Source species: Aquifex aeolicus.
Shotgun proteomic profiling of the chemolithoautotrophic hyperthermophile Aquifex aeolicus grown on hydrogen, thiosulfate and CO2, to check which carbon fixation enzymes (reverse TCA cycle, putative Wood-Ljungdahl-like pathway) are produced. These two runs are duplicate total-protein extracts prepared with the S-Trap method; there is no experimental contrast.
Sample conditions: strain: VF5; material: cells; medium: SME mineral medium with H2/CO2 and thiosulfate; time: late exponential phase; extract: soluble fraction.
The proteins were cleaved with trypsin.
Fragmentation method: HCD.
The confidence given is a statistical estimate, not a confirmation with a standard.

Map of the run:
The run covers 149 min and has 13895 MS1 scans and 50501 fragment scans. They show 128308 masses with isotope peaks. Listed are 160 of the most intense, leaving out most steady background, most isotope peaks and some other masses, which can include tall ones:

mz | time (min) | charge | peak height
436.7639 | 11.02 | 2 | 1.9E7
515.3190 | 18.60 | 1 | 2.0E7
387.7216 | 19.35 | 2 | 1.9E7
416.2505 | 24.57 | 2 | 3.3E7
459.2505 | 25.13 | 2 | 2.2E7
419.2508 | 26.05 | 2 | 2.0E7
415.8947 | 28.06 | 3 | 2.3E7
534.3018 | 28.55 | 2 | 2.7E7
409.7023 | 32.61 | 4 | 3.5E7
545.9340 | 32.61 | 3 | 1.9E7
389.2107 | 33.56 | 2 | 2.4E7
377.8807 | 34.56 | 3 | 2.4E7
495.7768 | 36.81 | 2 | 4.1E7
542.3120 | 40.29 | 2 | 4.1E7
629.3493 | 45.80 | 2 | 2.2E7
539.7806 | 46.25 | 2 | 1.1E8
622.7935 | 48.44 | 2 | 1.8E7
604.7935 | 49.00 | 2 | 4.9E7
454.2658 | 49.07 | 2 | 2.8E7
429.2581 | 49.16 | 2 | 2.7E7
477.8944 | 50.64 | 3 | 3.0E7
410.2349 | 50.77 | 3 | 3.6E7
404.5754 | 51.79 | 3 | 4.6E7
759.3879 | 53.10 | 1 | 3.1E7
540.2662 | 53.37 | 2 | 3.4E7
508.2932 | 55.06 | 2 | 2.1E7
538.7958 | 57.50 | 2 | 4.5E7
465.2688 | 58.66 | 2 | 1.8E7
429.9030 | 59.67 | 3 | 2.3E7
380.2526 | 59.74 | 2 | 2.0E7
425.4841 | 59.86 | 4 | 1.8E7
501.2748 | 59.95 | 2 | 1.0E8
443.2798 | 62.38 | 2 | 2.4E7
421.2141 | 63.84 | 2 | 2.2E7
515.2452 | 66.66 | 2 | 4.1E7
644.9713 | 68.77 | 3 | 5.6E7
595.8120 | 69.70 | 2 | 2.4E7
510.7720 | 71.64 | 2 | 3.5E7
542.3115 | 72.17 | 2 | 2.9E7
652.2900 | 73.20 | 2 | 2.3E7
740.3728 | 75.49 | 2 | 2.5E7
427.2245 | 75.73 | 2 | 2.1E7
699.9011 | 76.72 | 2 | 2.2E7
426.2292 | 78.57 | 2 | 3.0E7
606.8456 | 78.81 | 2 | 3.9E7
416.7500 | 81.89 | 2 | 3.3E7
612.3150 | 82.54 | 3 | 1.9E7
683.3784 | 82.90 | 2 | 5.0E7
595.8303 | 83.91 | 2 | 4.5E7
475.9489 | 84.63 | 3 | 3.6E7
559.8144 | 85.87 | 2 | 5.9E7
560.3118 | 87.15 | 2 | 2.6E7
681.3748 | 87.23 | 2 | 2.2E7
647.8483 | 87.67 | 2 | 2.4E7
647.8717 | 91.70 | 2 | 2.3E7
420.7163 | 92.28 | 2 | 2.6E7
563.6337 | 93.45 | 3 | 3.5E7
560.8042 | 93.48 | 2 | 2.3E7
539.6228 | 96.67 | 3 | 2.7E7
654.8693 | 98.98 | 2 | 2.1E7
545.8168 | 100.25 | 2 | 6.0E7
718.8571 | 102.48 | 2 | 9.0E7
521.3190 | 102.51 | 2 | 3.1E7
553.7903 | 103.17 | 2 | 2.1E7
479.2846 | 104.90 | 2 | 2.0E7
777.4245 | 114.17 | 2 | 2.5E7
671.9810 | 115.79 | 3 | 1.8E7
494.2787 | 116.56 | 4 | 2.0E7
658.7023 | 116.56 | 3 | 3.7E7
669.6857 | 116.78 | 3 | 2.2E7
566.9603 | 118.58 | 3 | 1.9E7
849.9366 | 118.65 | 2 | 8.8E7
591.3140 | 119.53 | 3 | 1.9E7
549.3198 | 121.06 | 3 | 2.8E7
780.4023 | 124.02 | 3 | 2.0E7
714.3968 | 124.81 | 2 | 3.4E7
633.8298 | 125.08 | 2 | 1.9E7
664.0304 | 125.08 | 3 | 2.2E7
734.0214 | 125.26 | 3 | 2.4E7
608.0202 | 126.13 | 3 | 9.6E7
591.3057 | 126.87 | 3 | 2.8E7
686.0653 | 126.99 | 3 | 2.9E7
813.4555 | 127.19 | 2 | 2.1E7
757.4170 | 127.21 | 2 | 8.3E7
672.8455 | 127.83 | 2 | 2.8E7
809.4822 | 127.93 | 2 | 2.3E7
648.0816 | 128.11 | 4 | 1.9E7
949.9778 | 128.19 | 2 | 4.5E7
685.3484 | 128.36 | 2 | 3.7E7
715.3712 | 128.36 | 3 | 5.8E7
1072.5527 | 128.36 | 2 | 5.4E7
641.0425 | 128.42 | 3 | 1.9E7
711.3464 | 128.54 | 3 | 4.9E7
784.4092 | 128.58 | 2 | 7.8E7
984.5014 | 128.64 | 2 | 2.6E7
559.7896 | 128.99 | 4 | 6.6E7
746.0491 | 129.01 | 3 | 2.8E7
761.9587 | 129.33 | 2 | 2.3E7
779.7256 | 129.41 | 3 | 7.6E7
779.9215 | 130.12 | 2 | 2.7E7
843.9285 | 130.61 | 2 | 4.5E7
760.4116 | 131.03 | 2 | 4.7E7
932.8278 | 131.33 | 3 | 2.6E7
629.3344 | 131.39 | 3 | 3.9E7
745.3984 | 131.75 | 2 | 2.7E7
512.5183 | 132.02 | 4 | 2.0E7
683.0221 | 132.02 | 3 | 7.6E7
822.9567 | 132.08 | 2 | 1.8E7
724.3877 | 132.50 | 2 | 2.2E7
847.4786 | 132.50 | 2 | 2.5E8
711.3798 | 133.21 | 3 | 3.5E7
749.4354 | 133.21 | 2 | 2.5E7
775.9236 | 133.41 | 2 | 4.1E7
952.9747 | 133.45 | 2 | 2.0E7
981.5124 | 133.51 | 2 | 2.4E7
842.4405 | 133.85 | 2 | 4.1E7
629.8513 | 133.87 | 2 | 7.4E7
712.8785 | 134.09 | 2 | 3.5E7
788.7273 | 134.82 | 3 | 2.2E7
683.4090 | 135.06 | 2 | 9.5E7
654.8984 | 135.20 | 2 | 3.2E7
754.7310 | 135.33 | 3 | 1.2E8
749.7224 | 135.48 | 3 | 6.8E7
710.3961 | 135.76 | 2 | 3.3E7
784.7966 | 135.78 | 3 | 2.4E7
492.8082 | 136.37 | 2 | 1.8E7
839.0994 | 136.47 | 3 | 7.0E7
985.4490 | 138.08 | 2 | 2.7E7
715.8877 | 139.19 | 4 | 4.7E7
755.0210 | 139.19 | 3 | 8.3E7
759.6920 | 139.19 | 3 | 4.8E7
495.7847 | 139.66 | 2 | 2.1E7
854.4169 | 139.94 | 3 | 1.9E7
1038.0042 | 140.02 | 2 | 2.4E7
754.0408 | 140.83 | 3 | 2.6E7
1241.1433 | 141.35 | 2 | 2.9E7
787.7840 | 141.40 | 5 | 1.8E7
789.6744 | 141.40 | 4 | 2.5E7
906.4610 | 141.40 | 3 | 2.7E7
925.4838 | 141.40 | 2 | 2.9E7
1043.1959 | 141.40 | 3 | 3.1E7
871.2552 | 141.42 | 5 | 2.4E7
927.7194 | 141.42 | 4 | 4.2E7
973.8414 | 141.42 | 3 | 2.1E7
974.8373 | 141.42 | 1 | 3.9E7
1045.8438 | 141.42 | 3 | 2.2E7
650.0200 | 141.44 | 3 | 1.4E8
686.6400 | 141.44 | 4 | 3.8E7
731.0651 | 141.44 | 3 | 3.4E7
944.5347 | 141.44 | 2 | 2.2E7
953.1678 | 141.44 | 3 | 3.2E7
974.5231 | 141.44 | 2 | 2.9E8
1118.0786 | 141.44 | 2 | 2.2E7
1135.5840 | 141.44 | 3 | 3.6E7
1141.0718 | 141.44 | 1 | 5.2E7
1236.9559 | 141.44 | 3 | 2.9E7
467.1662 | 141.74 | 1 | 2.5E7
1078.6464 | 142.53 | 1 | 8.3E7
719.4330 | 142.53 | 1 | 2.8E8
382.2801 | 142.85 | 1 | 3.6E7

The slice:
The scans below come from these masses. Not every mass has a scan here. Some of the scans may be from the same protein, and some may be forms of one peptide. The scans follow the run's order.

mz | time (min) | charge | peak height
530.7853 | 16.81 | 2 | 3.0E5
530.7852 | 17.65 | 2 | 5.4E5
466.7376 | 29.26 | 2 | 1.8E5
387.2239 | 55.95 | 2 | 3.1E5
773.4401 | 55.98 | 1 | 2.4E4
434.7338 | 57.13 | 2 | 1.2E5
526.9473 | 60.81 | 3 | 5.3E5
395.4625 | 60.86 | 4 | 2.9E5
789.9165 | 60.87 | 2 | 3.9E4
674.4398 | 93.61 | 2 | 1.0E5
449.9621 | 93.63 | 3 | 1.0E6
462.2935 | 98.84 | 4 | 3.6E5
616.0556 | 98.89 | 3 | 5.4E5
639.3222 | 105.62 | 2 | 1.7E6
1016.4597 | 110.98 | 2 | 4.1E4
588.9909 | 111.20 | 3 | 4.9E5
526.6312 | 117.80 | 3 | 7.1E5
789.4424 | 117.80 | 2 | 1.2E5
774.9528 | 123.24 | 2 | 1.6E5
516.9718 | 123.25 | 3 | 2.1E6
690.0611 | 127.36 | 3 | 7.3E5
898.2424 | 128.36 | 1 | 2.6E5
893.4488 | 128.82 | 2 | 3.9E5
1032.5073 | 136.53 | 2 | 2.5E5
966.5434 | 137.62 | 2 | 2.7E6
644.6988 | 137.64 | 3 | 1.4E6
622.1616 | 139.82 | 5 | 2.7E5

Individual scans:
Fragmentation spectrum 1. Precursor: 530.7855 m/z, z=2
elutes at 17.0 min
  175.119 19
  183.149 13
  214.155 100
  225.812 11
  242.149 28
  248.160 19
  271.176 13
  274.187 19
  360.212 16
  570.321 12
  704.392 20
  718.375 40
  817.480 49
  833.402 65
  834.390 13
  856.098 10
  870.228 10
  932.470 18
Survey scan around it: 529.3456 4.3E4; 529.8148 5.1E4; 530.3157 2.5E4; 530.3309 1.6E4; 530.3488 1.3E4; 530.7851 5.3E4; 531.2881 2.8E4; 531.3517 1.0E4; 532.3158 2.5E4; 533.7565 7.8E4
Sequence: KVDSEVEVR
Posterior probability: 99%
Other candidates: none
Peak annotations: 175.119 [y1] | 274.187 [y2] | 718.375 [y6] | 833.402 [y7] | 932.470 [y8]

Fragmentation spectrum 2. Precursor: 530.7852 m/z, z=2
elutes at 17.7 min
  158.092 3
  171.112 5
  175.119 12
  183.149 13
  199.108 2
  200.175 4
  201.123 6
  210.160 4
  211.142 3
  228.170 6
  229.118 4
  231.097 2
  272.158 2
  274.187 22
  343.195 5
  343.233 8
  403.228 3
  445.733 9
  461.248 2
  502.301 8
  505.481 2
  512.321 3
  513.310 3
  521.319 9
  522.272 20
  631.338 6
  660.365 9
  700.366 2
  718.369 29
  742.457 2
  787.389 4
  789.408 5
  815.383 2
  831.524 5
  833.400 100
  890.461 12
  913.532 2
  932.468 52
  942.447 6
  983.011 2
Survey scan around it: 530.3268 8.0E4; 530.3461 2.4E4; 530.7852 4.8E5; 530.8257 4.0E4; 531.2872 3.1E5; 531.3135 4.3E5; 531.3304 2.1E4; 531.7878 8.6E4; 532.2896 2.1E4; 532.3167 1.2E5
The same precursor as scan 1. The peaks in common include that scan's y1, y2, y6, y7 and y8.
Sequence: KVDSEVEVR
Posterior probability: 99%
Other candidates: none
Peak annotations: 158.092 [y1-NH3] | 175.119 [y1] | 200.175 [a2] | 201.123 [int(EV-CO)] | 210.160 [b2-H2O] | 211.142 [b2-NH3] | 228.170 [b2] | 229.118 [int(EV)] | 274.187 [y2] | 343.195 [b3] | 403.228 [y3] | 502.301 [y4] | 522.272 [p-NH3^2] | 631.338 [y5] | 700.366 [y6-H2O] | 718.369 [y6] | 787.389 [b7] | 815.383 [y7-H2O] | 833.400 [y7] | 932.468 [y8]

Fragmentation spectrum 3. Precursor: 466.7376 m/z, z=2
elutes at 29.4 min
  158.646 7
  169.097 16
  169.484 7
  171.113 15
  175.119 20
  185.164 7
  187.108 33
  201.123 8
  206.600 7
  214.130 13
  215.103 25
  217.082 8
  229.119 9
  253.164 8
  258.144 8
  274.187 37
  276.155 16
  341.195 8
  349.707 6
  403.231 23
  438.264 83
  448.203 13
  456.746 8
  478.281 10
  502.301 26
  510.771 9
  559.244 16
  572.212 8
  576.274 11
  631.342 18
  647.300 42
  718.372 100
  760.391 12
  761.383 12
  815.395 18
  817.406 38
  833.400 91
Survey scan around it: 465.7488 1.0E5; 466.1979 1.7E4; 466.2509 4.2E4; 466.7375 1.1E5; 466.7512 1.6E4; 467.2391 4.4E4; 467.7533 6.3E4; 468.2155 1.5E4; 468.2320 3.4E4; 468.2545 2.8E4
Compared with scan 2, the neutral mass is about 128.10 Da lighter. Recurring here: that scan's y1, y2, y3, y4, y5, y6 and y7. Moved by the same mass: scan 2's b3 to 215.103 (b2 here).
Sequence: VDSEVEVR
Posterior probability: 99%
Other candidates: none
Peak annotations: 175.119 [y1] | 187.108 [a2] | 201.123 [int(EV-CO)] | 215.103 [b2] | 217.082 [int(SE)] | 229.119 [int(EV)] | 274.187 [y2] | 403.231 [y3] | 502.301 [y4] | 631.342 [y5] | 718.372 [y6] | 815.395 [y7-H2O] | 833.400 [y7]

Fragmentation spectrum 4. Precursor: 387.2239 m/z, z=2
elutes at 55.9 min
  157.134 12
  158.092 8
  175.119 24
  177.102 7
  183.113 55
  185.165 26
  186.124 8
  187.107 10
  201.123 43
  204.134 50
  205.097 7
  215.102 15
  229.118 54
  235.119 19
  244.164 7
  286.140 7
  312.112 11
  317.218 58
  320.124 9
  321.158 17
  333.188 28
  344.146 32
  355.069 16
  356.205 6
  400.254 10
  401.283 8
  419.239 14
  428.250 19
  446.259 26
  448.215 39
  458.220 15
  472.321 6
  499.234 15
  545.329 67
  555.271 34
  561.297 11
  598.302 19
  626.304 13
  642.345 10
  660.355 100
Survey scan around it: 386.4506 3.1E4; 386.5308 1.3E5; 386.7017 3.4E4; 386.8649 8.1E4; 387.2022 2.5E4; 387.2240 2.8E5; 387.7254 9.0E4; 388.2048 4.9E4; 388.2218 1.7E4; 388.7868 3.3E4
Sequence: LDVELGK
Posterior probability: 99%
Other candidates: none
Peak annotations: 186.124 [y2-H2O] | 187.107 [y2-NH3] | 201.123 [a2] | 204.134 [y2] | 215.102 [int(DV)] | 229.118 [b2] | 317.218 [y3] | 344.146 [int(DVE)] | 428.250 [y4-H2O] | 446.259 [y4] | 545.329 [y5] | 642.345 [y6-H2O] | 660.355 [y6]

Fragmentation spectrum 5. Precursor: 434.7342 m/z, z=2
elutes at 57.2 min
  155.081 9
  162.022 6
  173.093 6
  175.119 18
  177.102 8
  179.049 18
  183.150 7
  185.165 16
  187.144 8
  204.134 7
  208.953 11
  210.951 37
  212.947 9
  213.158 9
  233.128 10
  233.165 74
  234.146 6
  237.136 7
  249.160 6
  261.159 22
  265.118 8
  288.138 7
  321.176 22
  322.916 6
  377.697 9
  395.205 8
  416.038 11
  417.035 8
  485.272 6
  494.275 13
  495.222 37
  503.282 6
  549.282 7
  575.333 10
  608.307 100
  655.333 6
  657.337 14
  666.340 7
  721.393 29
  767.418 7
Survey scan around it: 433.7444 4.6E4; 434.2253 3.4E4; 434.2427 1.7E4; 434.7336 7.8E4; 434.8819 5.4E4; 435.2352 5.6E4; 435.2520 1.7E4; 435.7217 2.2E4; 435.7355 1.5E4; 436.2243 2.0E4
Sequence: FLLC[Propionamide]SSK
Posterior probability: 90%
Other candidates: none
Peak annotations: 233.165 [a2] | 234.146 [y2] | 261.159 [b2] | 288.138 [int(LC[Propionamide])] | 321.176 [y3] | 495.222 [y4] | 608.307 [y5] | 721.393 [y6]

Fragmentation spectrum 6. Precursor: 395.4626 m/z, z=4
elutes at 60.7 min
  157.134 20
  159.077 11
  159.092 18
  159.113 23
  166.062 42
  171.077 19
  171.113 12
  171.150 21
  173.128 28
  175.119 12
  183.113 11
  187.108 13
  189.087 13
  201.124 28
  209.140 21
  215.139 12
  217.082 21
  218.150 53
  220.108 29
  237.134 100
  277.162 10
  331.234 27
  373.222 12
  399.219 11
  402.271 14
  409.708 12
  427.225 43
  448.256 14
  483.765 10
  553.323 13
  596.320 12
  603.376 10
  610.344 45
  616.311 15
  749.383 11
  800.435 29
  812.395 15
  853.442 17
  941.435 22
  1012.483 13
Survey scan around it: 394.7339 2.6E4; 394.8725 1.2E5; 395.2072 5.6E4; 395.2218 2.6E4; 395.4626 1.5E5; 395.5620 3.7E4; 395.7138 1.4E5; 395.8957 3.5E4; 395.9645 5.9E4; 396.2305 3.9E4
Sequence: VHPTFIHSEEALAK
Posterior probability: 90%
Other candidates: none
Peak annotations: 201.124 [y2-NH3] | 209.140 [a2] | 218.150 [y2] | 237.134 [b2] | 331.234 [y3] | 402.271 [y4] | 596.320 [int(PTFIH)]

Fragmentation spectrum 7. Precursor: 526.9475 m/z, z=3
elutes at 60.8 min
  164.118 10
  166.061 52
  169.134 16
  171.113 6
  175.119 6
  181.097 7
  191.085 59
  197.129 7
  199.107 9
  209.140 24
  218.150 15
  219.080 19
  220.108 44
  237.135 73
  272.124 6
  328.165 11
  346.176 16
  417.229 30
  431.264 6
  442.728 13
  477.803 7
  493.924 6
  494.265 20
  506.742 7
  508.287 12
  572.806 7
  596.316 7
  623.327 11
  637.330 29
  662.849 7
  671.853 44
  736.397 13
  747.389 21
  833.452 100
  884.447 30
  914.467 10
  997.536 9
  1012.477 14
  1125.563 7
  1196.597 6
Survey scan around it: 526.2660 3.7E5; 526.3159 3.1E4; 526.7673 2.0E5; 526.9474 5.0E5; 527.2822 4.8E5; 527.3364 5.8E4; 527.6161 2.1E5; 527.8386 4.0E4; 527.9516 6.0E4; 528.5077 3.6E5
Sequence: VHPTFIHSEEALAK
Posterior probability: 99%
Other candidates: none
Peak annotations: 209.140 [a2] | 218.150 [y2] | 237.135 [b2] | 328.165 [int(PTF-H2O)] | 346.176 [int(PTF)] | 417.229 [b4-H2O] | 442.728 [y8^2] | 493.924 [y13^3] | 572.806 [y10^2] | 596.316 [int(PTFIH)] | 623.327 [y11^2] | 662.849 [y12-H2O^2] | 671.853 [y12^2] | 747.389 [y7] | 884.447 [y8] | 997.536 [y9]
Further peaks fit a co-eluting peptide: M[Oxidation]APVEAYVR (2+, m/z 526.27): 175.119 [y1] | 219.080 [b2] | 508.287 [y4] | 637.330 [y5] | 736.397 [y6] | 833.452 [y7]

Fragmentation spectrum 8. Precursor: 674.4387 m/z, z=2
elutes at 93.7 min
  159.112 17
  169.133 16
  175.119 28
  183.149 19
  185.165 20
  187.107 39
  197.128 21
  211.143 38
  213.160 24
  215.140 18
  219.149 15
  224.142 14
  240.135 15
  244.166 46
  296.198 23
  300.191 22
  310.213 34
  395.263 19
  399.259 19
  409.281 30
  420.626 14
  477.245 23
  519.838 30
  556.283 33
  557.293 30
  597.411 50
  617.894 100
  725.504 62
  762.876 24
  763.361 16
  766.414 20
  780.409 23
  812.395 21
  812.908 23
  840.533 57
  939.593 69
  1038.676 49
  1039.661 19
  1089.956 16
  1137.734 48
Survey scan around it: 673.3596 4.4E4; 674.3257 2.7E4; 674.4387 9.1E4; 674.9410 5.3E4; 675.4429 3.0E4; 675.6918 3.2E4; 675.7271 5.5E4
Sequence: LPVVVDKPVLIR
Posterior probability: 99%
Other candidates: none
Peak annotations: 169.133 [int(PV-CO)] | 175.119 [y1] | 183.149 [a2] | 185.165 [int(VL-CO)] | 197.128 [int(PV)] | 211.143 [b2] | 213.160 [int(VL)] | 296.198 [int(PVV)] | 310.213 [b3] | 395.263 [int(PVVV)] | 409.281 [b4] | 519.838 [y9^2] | 597.411 [y5] | 617.894 [y11^2] | 725.504 [y6] | 840.533 [y7] | 939.593 [y8] | 1038.676 [y9] | 1137.734 [y10]

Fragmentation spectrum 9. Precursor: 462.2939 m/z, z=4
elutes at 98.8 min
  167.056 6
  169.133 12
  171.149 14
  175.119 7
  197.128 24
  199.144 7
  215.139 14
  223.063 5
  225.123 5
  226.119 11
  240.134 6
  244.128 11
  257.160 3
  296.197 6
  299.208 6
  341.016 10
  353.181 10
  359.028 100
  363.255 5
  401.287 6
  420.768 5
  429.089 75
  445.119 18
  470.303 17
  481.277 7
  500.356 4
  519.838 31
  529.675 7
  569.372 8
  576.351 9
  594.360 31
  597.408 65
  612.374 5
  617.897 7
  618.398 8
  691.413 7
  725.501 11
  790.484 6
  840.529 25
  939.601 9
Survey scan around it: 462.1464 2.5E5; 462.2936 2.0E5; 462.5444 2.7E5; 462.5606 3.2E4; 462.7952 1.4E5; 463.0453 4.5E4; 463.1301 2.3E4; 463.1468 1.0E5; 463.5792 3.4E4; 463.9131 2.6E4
Against scan 8, this peptide measures about 498.28 Da heavier. Recurring here: that scan's y1, y5, y6, y7, y8, y9^2 and y11^2.
Sequence: EIQKLPVVVDKPVLIR
Posterior probability: 99%
Other candidates: none
Peak annotations: 169.133 [int(PV-CO)] | 171.149 [int(VV-CO)] | 175.119 [y1] | 197.128 [int(PV)] | 199.144 [int(VV)] | 215.139 [a2] | 225.123 [b2-H2O] | 244.128 [int(DK)] | 257.160 [int(QK)] | 296.197 [int(PVV)] | 299.208 [y5^2] | 353.181 [b3-H2O] | 363.255 [y6^2] | 401.287 [y3] | 420.768 [y7^2] | 470.303 [y8^2] | 481.277 [b4-H2O] | 500.356 [y4] | 519.838 [y9^2] | 569.372 [y10^2] | 594.360 [b5-H2O] | 597.408 [y5] | 612.374 [b5] | 617.897 [y11^2] | 618.398 [y11^2 13C] | 691.413 [b6-H2O] | 725.501 [y6] | 790.484 [b7-H2O] | 840.529 [y7] | 939.601 [y8]

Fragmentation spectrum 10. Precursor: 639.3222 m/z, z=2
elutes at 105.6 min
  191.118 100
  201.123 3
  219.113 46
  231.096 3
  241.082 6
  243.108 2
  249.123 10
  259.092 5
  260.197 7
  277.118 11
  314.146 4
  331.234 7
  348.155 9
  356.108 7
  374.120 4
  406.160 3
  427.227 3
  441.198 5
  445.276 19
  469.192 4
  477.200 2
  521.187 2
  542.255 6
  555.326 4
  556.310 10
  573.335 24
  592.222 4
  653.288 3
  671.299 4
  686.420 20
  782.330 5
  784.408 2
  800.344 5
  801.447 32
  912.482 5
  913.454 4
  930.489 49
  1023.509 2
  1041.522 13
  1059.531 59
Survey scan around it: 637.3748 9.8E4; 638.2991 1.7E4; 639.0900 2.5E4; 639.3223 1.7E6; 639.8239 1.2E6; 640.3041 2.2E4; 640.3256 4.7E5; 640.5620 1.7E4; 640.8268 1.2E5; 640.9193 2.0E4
Sequence: AFEEDIQNALK
Posterior probability: 99%
Other candidates: none
Peak annotations: 191.118 [a2] | 219.113 [b2] | 231.096 [int(EE-CO)] | 241.082 [int(EE-H2O)] | 243.108 [int(QN)] | 249.123 [int(FE-CO)] | 259.092 [int(EE)] | 260.197 [y2] | 277.118 [int(FE)] | 314.146 [int(QNA)] | 331.234 [y3] | 348.155 [b3] | 356.108 [int(EED-H2O)] | 374.120 [int(EED)] | 406.160 [int(FEE)] | 427.227 [int(IQNA)] | 445.276 [y4] | 477.200 [b4] | 521.187 [int(FEED)] | 556.310 [y5-NH3] | 573.335 [y5] | 592.222 [b5] | 686.420 [y6] | 801.447 [y7] | 912.482 [y8-H2O] | 913.454 [y8-NH3] | 930.489 [y8] | 1041.522 [y9-H2O] | 1059.531 [y9]

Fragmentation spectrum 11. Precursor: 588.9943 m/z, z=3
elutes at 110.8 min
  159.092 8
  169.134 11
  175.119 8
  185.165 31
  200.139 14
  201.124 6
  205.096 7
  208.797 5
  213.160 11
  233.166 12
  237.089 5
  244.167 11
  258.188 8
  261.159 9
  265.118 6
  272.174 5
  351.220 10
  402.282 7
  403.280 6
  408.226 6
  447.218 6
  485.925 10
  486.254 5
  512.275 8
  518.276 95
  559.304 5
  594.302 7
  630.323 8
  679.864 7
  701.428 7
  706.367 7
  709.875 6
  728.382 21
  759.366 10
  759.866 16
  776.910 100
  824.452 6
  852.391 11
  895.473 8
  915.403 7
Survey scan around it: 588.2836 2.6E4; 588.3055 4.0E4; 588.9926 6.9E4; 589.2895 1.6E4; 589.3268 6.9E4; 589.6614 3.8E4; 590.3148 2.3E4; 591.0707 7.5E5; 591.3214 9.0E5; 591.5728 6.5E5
Sequence: VLPPVNWEEGELKVR
Posterior probability: 99%
Other candidates: none
Peak annotations: 159.092 [immonium W] | 175.119 [y1] | 185.165 [a2] | 213.160 [b2] | 258.188 [y4^2] | 351.220 [y6^2] | 402.282 [y3] | 408.226 [int(PPVN)] | 485.925 [y12^3] | 518.276 [y13^3] | 594.302 [int(PPVNW)] | 630.323 [y10^2] | 679.864 [y11^2] | 701.428 [y6] | 728.382 [y12^2] | 776.910 [y13^2] | 824.452 [y14-H2O^2]

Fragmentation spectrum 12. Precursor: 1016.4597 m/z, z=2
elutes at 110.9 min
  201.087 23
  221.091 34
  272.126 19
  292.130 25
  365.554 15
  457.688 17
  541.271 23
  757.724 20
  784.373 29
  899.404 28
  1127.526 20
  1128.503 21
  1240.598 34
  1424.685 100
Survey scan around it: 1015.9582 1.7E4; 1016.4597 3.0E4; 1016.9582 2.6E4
Sequence: GYAEADPSLDIDGWDAAHK with an M+1 precursor
Posterior probability: 90%
Other candidates: none
Peak annotations: 201.087 [int(AE)] | 221.091 [b2] | 272.126 [int(AEA)] | 292.130 [b3] | 541.271 [y5] | 784.373 [y7] | 899.404 [y8] | 1127.526 [y10] | 1240.598 [y11] | 1424.685 [y13]

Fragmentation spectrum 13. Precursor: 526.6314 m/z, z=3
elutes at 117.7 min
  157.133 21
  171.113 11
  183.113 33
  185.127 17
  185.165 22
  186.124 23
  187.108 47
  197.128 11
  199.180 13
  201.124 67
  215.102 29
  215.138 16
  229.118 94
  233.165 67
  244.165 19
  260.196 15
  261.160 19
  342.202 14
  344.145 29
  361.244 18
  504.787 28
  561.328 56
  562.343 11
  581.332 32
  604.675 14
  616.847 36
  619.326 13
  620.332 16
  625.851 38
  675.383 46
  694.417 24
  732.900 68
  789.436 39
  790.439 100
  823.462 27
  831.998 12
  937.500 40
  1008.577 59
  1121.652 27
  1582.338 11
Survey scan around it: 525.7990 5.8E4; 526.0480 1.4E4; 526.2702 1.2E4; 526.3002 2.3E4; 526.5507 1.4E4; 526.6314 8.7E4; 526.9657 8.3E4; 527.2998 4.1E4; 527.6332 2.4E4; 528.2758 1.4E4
Compared with scan 4, the neutral mass is about 804.44 Da heavier. The peaks in common include scan 4's b2. Shifted by that mass: that scan's y2 to 1008.577 (y9 here), y3 to 1121.652 (y10 here).
Sequence: LDVELGKELGYTLK
Posterior probability: 99%
Other candidates: none
Peak annotations: 171.113 [int(LG)] | 186.124 [int(GK)] | 187.108 [int(DV-CO)] | 197.128 [int(TL-H2O)] | 201.124 [a2] | 215.102 [int(DV)] | 215.138 [int(TL)] | 229.118 [b2] | 260.196 [y2] | 342.202 [int(VEL)] | 344.145 [int(DVE)] | 361.244 [y3] | 504.787 [y9^2] | 561.328 [y10^2] | 581.332 [y5] | 616.847 [y11-H2O^2] | 625.851 [y11^2] | 675.383 [y12^2] | 694.417 [y6] | 732.900 [y13^2] | 789.436 [p^2] | 823.462 [y7] | 1008.577 [y9] | 1121.652 [y10]

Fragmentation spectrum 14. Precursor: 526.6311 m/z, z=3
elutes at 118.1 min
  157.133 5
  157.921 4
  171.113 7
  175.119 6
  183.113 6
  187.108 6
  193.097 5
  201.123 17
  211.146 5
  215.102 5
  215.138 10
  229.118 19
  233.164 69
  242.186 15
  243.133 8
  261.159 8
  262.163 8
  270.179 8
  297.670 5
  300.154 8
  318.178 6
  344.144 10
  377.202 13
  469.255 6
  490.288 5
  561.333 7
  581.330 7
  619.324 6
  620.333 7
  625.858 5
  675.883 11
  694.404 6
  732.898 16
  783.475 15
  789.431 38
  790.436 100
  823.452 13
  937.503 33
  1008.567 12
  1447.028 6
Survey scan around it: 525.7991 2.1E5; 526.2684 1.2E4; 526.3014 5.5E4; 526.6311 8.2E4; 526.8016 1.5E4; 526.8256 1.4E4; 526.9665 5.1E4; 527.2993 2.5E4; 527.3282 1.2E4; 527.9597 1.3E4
Same precursor as scan 13 and at about the same time. The peaks in common include scan 13's b2, y5, y6, y7, y9, y10^2, y11^2 and y13^2.
Sequence: LDVELGKELGYTLK
Posterior probability: 99%
Other candidates: none
Peak annotations: 201.123 [a2] | 229.118 [b2] | 242.186 [y2-H2O] | 561.333 [y10^2] | 581.330 [y5] | 625.858 [y11^2] | 694.404 [y6] | 732.898 [y13^2] | 823.452 [y7] | 1008.567 [y9]
Further peaks fit a co-eluting peptide: LFGLELTEK (2+, m/z 525.30): 261.159 [b2] | 318.178 [b3] | 377.202 [y3] | 490.288 [y4] | 619.324 [y5] | 789.431 [y7]

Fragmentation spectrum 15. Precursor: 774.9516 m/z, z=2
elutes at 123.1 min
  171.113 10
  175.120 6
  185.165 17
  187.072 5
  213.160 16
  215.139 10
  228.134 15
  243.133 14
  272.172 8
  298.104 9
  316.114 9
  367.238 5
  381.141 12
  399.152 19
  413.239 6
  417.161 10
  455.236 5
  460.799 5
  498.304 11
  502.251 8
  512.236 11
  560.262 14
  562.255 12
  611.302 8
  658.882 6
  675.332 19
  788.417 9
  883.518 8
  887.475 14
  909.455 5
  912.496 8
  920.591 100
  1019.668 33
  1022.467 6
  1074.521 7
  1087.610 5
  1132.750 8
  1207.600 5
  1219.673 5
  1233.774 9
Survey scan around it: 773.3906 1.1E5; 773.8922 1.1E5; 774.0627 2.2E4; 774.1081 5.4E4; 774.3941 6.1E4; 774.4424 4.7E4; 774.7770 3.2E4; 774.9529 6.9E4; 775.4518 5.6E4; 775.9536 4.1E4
Sequence: EGETIVPLVILTHK
Posterior probability: 90%
Other candidates: none
Peak annotations: 185.165 [int(IV-CO)] | 187.072 [b2] | 213.160 [int(IV)] | 215.139 [int(TI)] | 298.104 [b3-H2O] | 316.114 [b3] | 399.152 [b4-H2O] | 417.161 [b4] | 460.799 [y8^2] | 498.304 [y4] | 512.236 [b5-H2O] | 611.302 [b6-H2O] | 920.591 [y8] | 1019.668 [y9] | 1132.750 [y10] | 1233.774 [y11]

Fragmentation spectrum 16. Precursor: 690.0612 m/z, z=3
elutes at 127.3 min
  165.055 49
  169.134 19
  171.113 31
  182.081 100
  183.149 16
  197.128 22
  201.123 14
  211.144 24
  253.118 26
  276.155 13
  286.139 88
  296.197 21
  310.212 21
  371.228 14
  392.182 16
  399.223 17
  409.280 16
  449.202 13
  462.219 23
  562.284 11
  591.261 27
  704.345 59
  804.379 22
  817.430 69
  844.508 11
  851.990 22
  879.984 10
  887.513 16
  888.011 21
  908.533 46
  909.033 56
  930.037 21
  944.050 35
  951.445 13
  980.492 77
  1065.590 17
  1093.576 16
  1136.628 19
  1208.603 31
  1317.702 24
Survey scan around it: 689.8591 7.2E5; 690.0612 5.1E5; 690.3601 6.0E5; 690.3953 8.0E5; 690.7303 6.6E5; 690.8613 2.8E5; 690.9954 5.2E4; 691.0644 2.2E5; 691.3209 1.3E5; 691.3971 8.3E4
Compared with scan 8, the neutral mass is about 720.30 Da heavier. Recurring here: scan 8's b2, b3 and b4. Moved by the same mass, divided by the ion's charge: scan 8's y5 to 1317.702 (y11 here), y9^2 to 879.984 (y15^2 here).
Sequence: LPVVVDKPVLIRVEEEAY
Posterior probability: 90%
Other candidates: none
Peak annotations: 182.081 [y1] | 183.149 [a2] | 211.144 [b2] | 253.118 [y2] | 296.197 [int(PVV)] | 310.212 [b3] | 409.280 [b4] | 879.984 [y15^2] | 908.533 [b16^2] | 909.033 [b16^2 13C] | 944.050 [b17^2] | 1317.702 [y11]

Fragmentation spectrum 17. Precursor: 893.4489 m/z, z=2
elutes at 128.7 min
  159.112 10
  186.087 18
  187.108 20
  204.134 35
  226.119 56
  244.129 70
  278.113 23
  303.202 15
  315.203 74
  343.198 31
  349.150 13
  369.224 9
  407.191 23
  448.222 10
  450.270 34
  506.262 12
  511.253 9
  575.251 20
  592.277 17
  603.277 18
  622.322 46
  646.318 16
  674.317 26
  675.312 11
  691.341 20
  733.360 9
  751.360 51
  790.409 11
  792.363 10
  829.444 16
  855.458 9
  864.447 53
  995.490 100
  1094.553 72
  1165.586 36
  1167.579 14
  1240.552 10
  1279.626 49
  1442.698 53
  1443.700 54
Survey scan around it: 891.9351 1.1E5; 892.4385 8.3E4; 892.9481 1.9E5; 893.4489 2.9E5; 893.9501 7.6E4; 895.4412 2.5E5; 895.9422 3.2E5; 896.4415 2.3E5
Sequence: VSGVYNAVMIEGDFVGK with an M+1 precursor
Posterior probability: 99%
Other candidates: none
Peak annotations: 159.112 [a2] | 186.087 [int(NA)] | 187.108 [b2] | 204.134 [y2] | 226.119 [b3-H2O] | 244.129 [b3] | 278.113 [int(YN)] | 303.202 [y3] | 315.203 [a4] | 343.198 [b4] | 349.150 [int(YNA)] | 407.191 [int(SGVY)] | 448.222 [int(VYNA)] | 450.270 [y4] | 506.262 [b5] | 603.277 [b6-NH3] | 622.322 [y6] | 674.317 [b7-NH3] | 691.341 [b7] | 751.360 [y7] | 790.409 [b8] | 864.447 [y8] | 995.490 [y9] | 1094.553 [y10] | 1165.586 [y11] | 1279.626 [y12] | 1442.698 [y13] | 1443.700 [y13 13C]

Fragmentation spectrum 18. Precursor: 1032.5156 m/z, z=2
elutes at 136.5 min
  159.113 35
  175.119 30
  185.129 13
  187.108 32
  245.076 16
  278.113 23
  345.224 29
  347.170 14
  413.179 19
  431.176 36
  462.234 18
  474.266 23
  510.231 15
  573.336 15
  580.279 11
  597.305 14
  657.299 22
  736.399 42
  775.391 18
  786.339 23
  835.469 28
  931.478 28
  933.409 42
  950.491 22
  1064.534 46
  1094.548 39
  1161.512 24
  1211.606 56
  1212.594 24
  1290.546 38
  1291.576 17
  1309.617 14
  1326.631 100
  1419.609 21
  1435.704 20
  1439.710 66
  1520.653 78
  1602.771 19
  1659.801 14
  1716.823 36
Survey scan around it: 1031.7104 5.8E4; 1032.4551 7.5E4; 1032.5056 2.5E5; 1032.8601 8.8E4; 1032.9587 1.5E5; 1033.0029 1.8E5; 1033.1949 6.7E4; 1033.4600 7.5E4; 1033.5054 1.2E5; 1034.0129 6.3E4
Sequence: LAYGGYLDFNDVYVEGIR
Posterior probability: 90%
Other candidates: none
Peak annotations: 175.119 [y1] | 185.129 [b2] | 278.113 [int(YGG)] | 345.224 [y3] | 462.234 [b5] | 474.266 [y4] | 573.336 [y5] | 597.305 [y10-H2O^2] | 736.399 [y6] | 835.469 [y7] | 950.491 [y8] | 1064.534 [y9] | 1211.606 [y10] | 1326.631 [y11] | 1439.710 [y12] | 1602.771 [y13] | 1659.801 [y14] | 1716.823 [y15]

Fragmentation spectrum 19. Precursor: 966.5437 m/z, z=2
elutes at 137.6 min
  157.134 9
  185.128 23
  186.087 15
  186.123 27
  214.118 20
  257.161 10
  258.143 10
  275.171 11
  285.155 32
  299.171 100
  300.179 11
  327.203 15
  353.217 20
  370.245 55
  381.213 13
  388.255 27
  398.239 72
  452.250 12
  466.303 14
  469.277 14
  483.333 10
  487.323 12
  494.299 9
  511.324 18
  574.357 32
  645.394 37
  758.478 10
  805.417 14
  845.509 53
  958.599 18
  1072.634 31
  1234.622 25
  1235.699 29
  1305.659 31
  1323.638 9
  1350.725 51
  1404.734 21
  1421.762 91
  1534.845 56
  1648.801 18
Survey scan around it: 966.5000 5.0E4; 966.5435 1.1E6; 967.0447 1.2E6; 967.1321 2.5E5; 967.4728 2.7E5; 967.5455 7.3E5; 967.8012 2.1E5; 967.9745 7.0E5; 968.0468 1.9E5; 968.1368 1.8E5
Sequence: IANVLADYNISIASVLQK
Posterior probability: 99%
Other candidates: none
Peak annotations: 157.134 [a2] | 185.128 [b2] | 186.087 [int(AN)] | 186.123 [int(NV-CO)] | 214.118 [int(NV)] | 257.161 [y2-H2O] | 258.143 [y2-NH3] | 275.171 [y2] | 285.155 [int(ANV)] | 299.171 [b3] | 327.203 [int(NVL)] | 370.245 [y3-H2O] | 381.213 [b4-NH3] | 388.255 [y3] | 398.239 [b4] | 487.323 [y4] | 494.299 [b5-NH3] | 511.324 [b5] | 574.357 [y5] | 645.394 [y6] | 758.478 [y7] | 845.509 [y8] | 958.599 [y9] | 1072.634 [y10] | 1235.699 [y11] | 1350.725 [y12] | 1404.734 [y13-NH3] | 1421.762 [y13] | 1534.845 [y14]

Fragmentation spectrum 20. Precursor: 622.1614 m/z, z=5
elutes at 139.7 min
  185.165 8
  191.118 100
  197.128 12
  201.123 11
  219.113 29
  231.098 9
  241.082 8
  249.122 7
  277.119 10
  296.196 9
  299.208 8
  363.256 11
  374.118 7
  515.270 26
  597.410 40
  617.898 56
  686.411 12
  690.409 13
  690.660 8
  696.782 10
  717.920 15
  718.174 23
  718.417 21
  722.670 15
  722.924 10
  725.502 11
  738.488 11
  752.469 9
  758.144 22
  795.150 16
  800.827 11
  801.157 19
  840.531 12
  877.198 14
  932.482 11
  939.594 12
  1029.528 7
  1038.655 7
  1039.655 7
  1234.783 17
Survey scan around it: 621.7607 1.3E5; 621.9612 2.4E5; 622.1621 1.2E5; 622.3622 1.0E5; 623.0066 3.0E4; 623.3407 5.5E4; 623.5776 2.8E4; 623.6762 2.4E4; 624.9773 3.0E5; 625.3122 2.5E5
Sequence: AFEEDIQNALKEIQKLPVVVDKPVLIR with an M+2 precursor
Posterior probability: 90%
Other candidates: none
Peak annotations: 191.118 [a2] | 197.128 [int(PV)] | 219.113 [b2] | 249.122 [int(FE-CO)] | 277.119 [int(FE)] | 296.196 [int(PVV)] | 299.208 [y5^2] | 363.256 [y6^2] | 374.118 [int(EED)] | 597.410 [y5] | 617.898 [y11^2] | 725.502 [y6] | 738.488 [y13^2] | 758.144 [y20^3] | 800.827 [y21^3] | 801.157 [y21^3 13C] | 840.531 [y7] | 939.594 [y8] | 1038.655 [y9] | 1039.655 [y9 13C] | 1234.783 [y11]

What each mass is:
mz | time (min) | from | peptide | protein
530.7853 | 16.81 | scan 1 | KVDSEVEVR | thrA
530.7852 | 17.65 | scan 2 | KVDSEVEVR | thrA
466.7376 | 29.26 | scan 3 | VDSEVEVR | thrA
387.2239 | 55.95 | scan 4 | LDVELGK | thrA
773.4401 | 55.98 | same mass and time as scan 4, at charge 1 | LDVELGK | thrA
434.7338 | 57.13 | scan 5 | FLLC[Propionamide]SSK | thrA
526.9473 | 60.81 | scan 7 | VHPTFIHSEEALAK | thrA
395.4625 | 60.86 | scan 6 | VHPTFIHSEEALAK | thrA
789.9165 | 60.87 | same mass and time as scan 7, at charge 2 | VHPTFIHSEEALAK | thrA
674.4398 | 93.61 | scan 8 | LPVVVDKPVLIR | thrA
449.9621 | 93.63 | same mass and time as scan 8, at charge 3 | LPVVVDKPVLIR | thrA
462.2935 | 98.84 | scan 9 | EIQKLPVVVDKPVLIR | thrA
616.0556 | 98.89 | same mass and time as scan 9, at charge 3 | EIQKLPVVVDKPVLIR | thrA
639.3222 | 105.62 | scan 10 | AFEEDIQNALK | thrA
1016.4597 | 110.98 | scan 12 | GYAEADPSLDIDGWDAAHK with an M+1 precursor | thrA
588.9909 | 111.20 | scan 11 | VLPPVNWEEGELKVR | thrA
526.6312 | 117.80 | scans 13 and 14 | LDVELGKELGYTLK | thrA
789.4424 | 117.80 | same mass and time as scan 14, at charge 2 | LDVELGKELGYTLK | thrA
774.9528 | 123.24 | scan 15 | EGETIVPLVILTHK | thrA
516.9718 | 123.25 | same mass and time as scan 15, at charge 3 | EGETIVPLVILTHK | thrA
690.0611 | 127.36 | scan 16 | LPVVVDKPVLIRVEEEAY | thrA
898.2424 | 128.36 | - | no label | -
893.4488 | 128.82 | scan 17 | VSGVYNAVMIEGDFVGK with an M+1 precursor | thrA
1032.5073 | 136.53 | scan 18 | LAYGGYLDFNDVYVEGIR | thrA
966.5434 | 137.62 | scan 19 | IANVLADYNISIASVLQK | thrA
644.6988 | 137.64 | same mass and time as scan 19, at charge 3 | IANVLADYNISIASVLQK | thrA
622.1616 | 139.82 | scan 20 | AFEEDIQNALKEIQKLPVVVDKPVLIR with an M+2 precursor | thrA

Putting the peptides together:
- Scans 1, 2, 3, 4, 5, 6, 7, 8, 9, 10, 11, 12, 13, 14, 15, 16, 17, 18, 19 and 20: 17 peptides of Homoserine dehydrogenase (thrA, O67677). These scans cover residues 185-203, 210-227, 232-245, 252-291, 318-339, 362-379 and 389-435 of its 435 residues.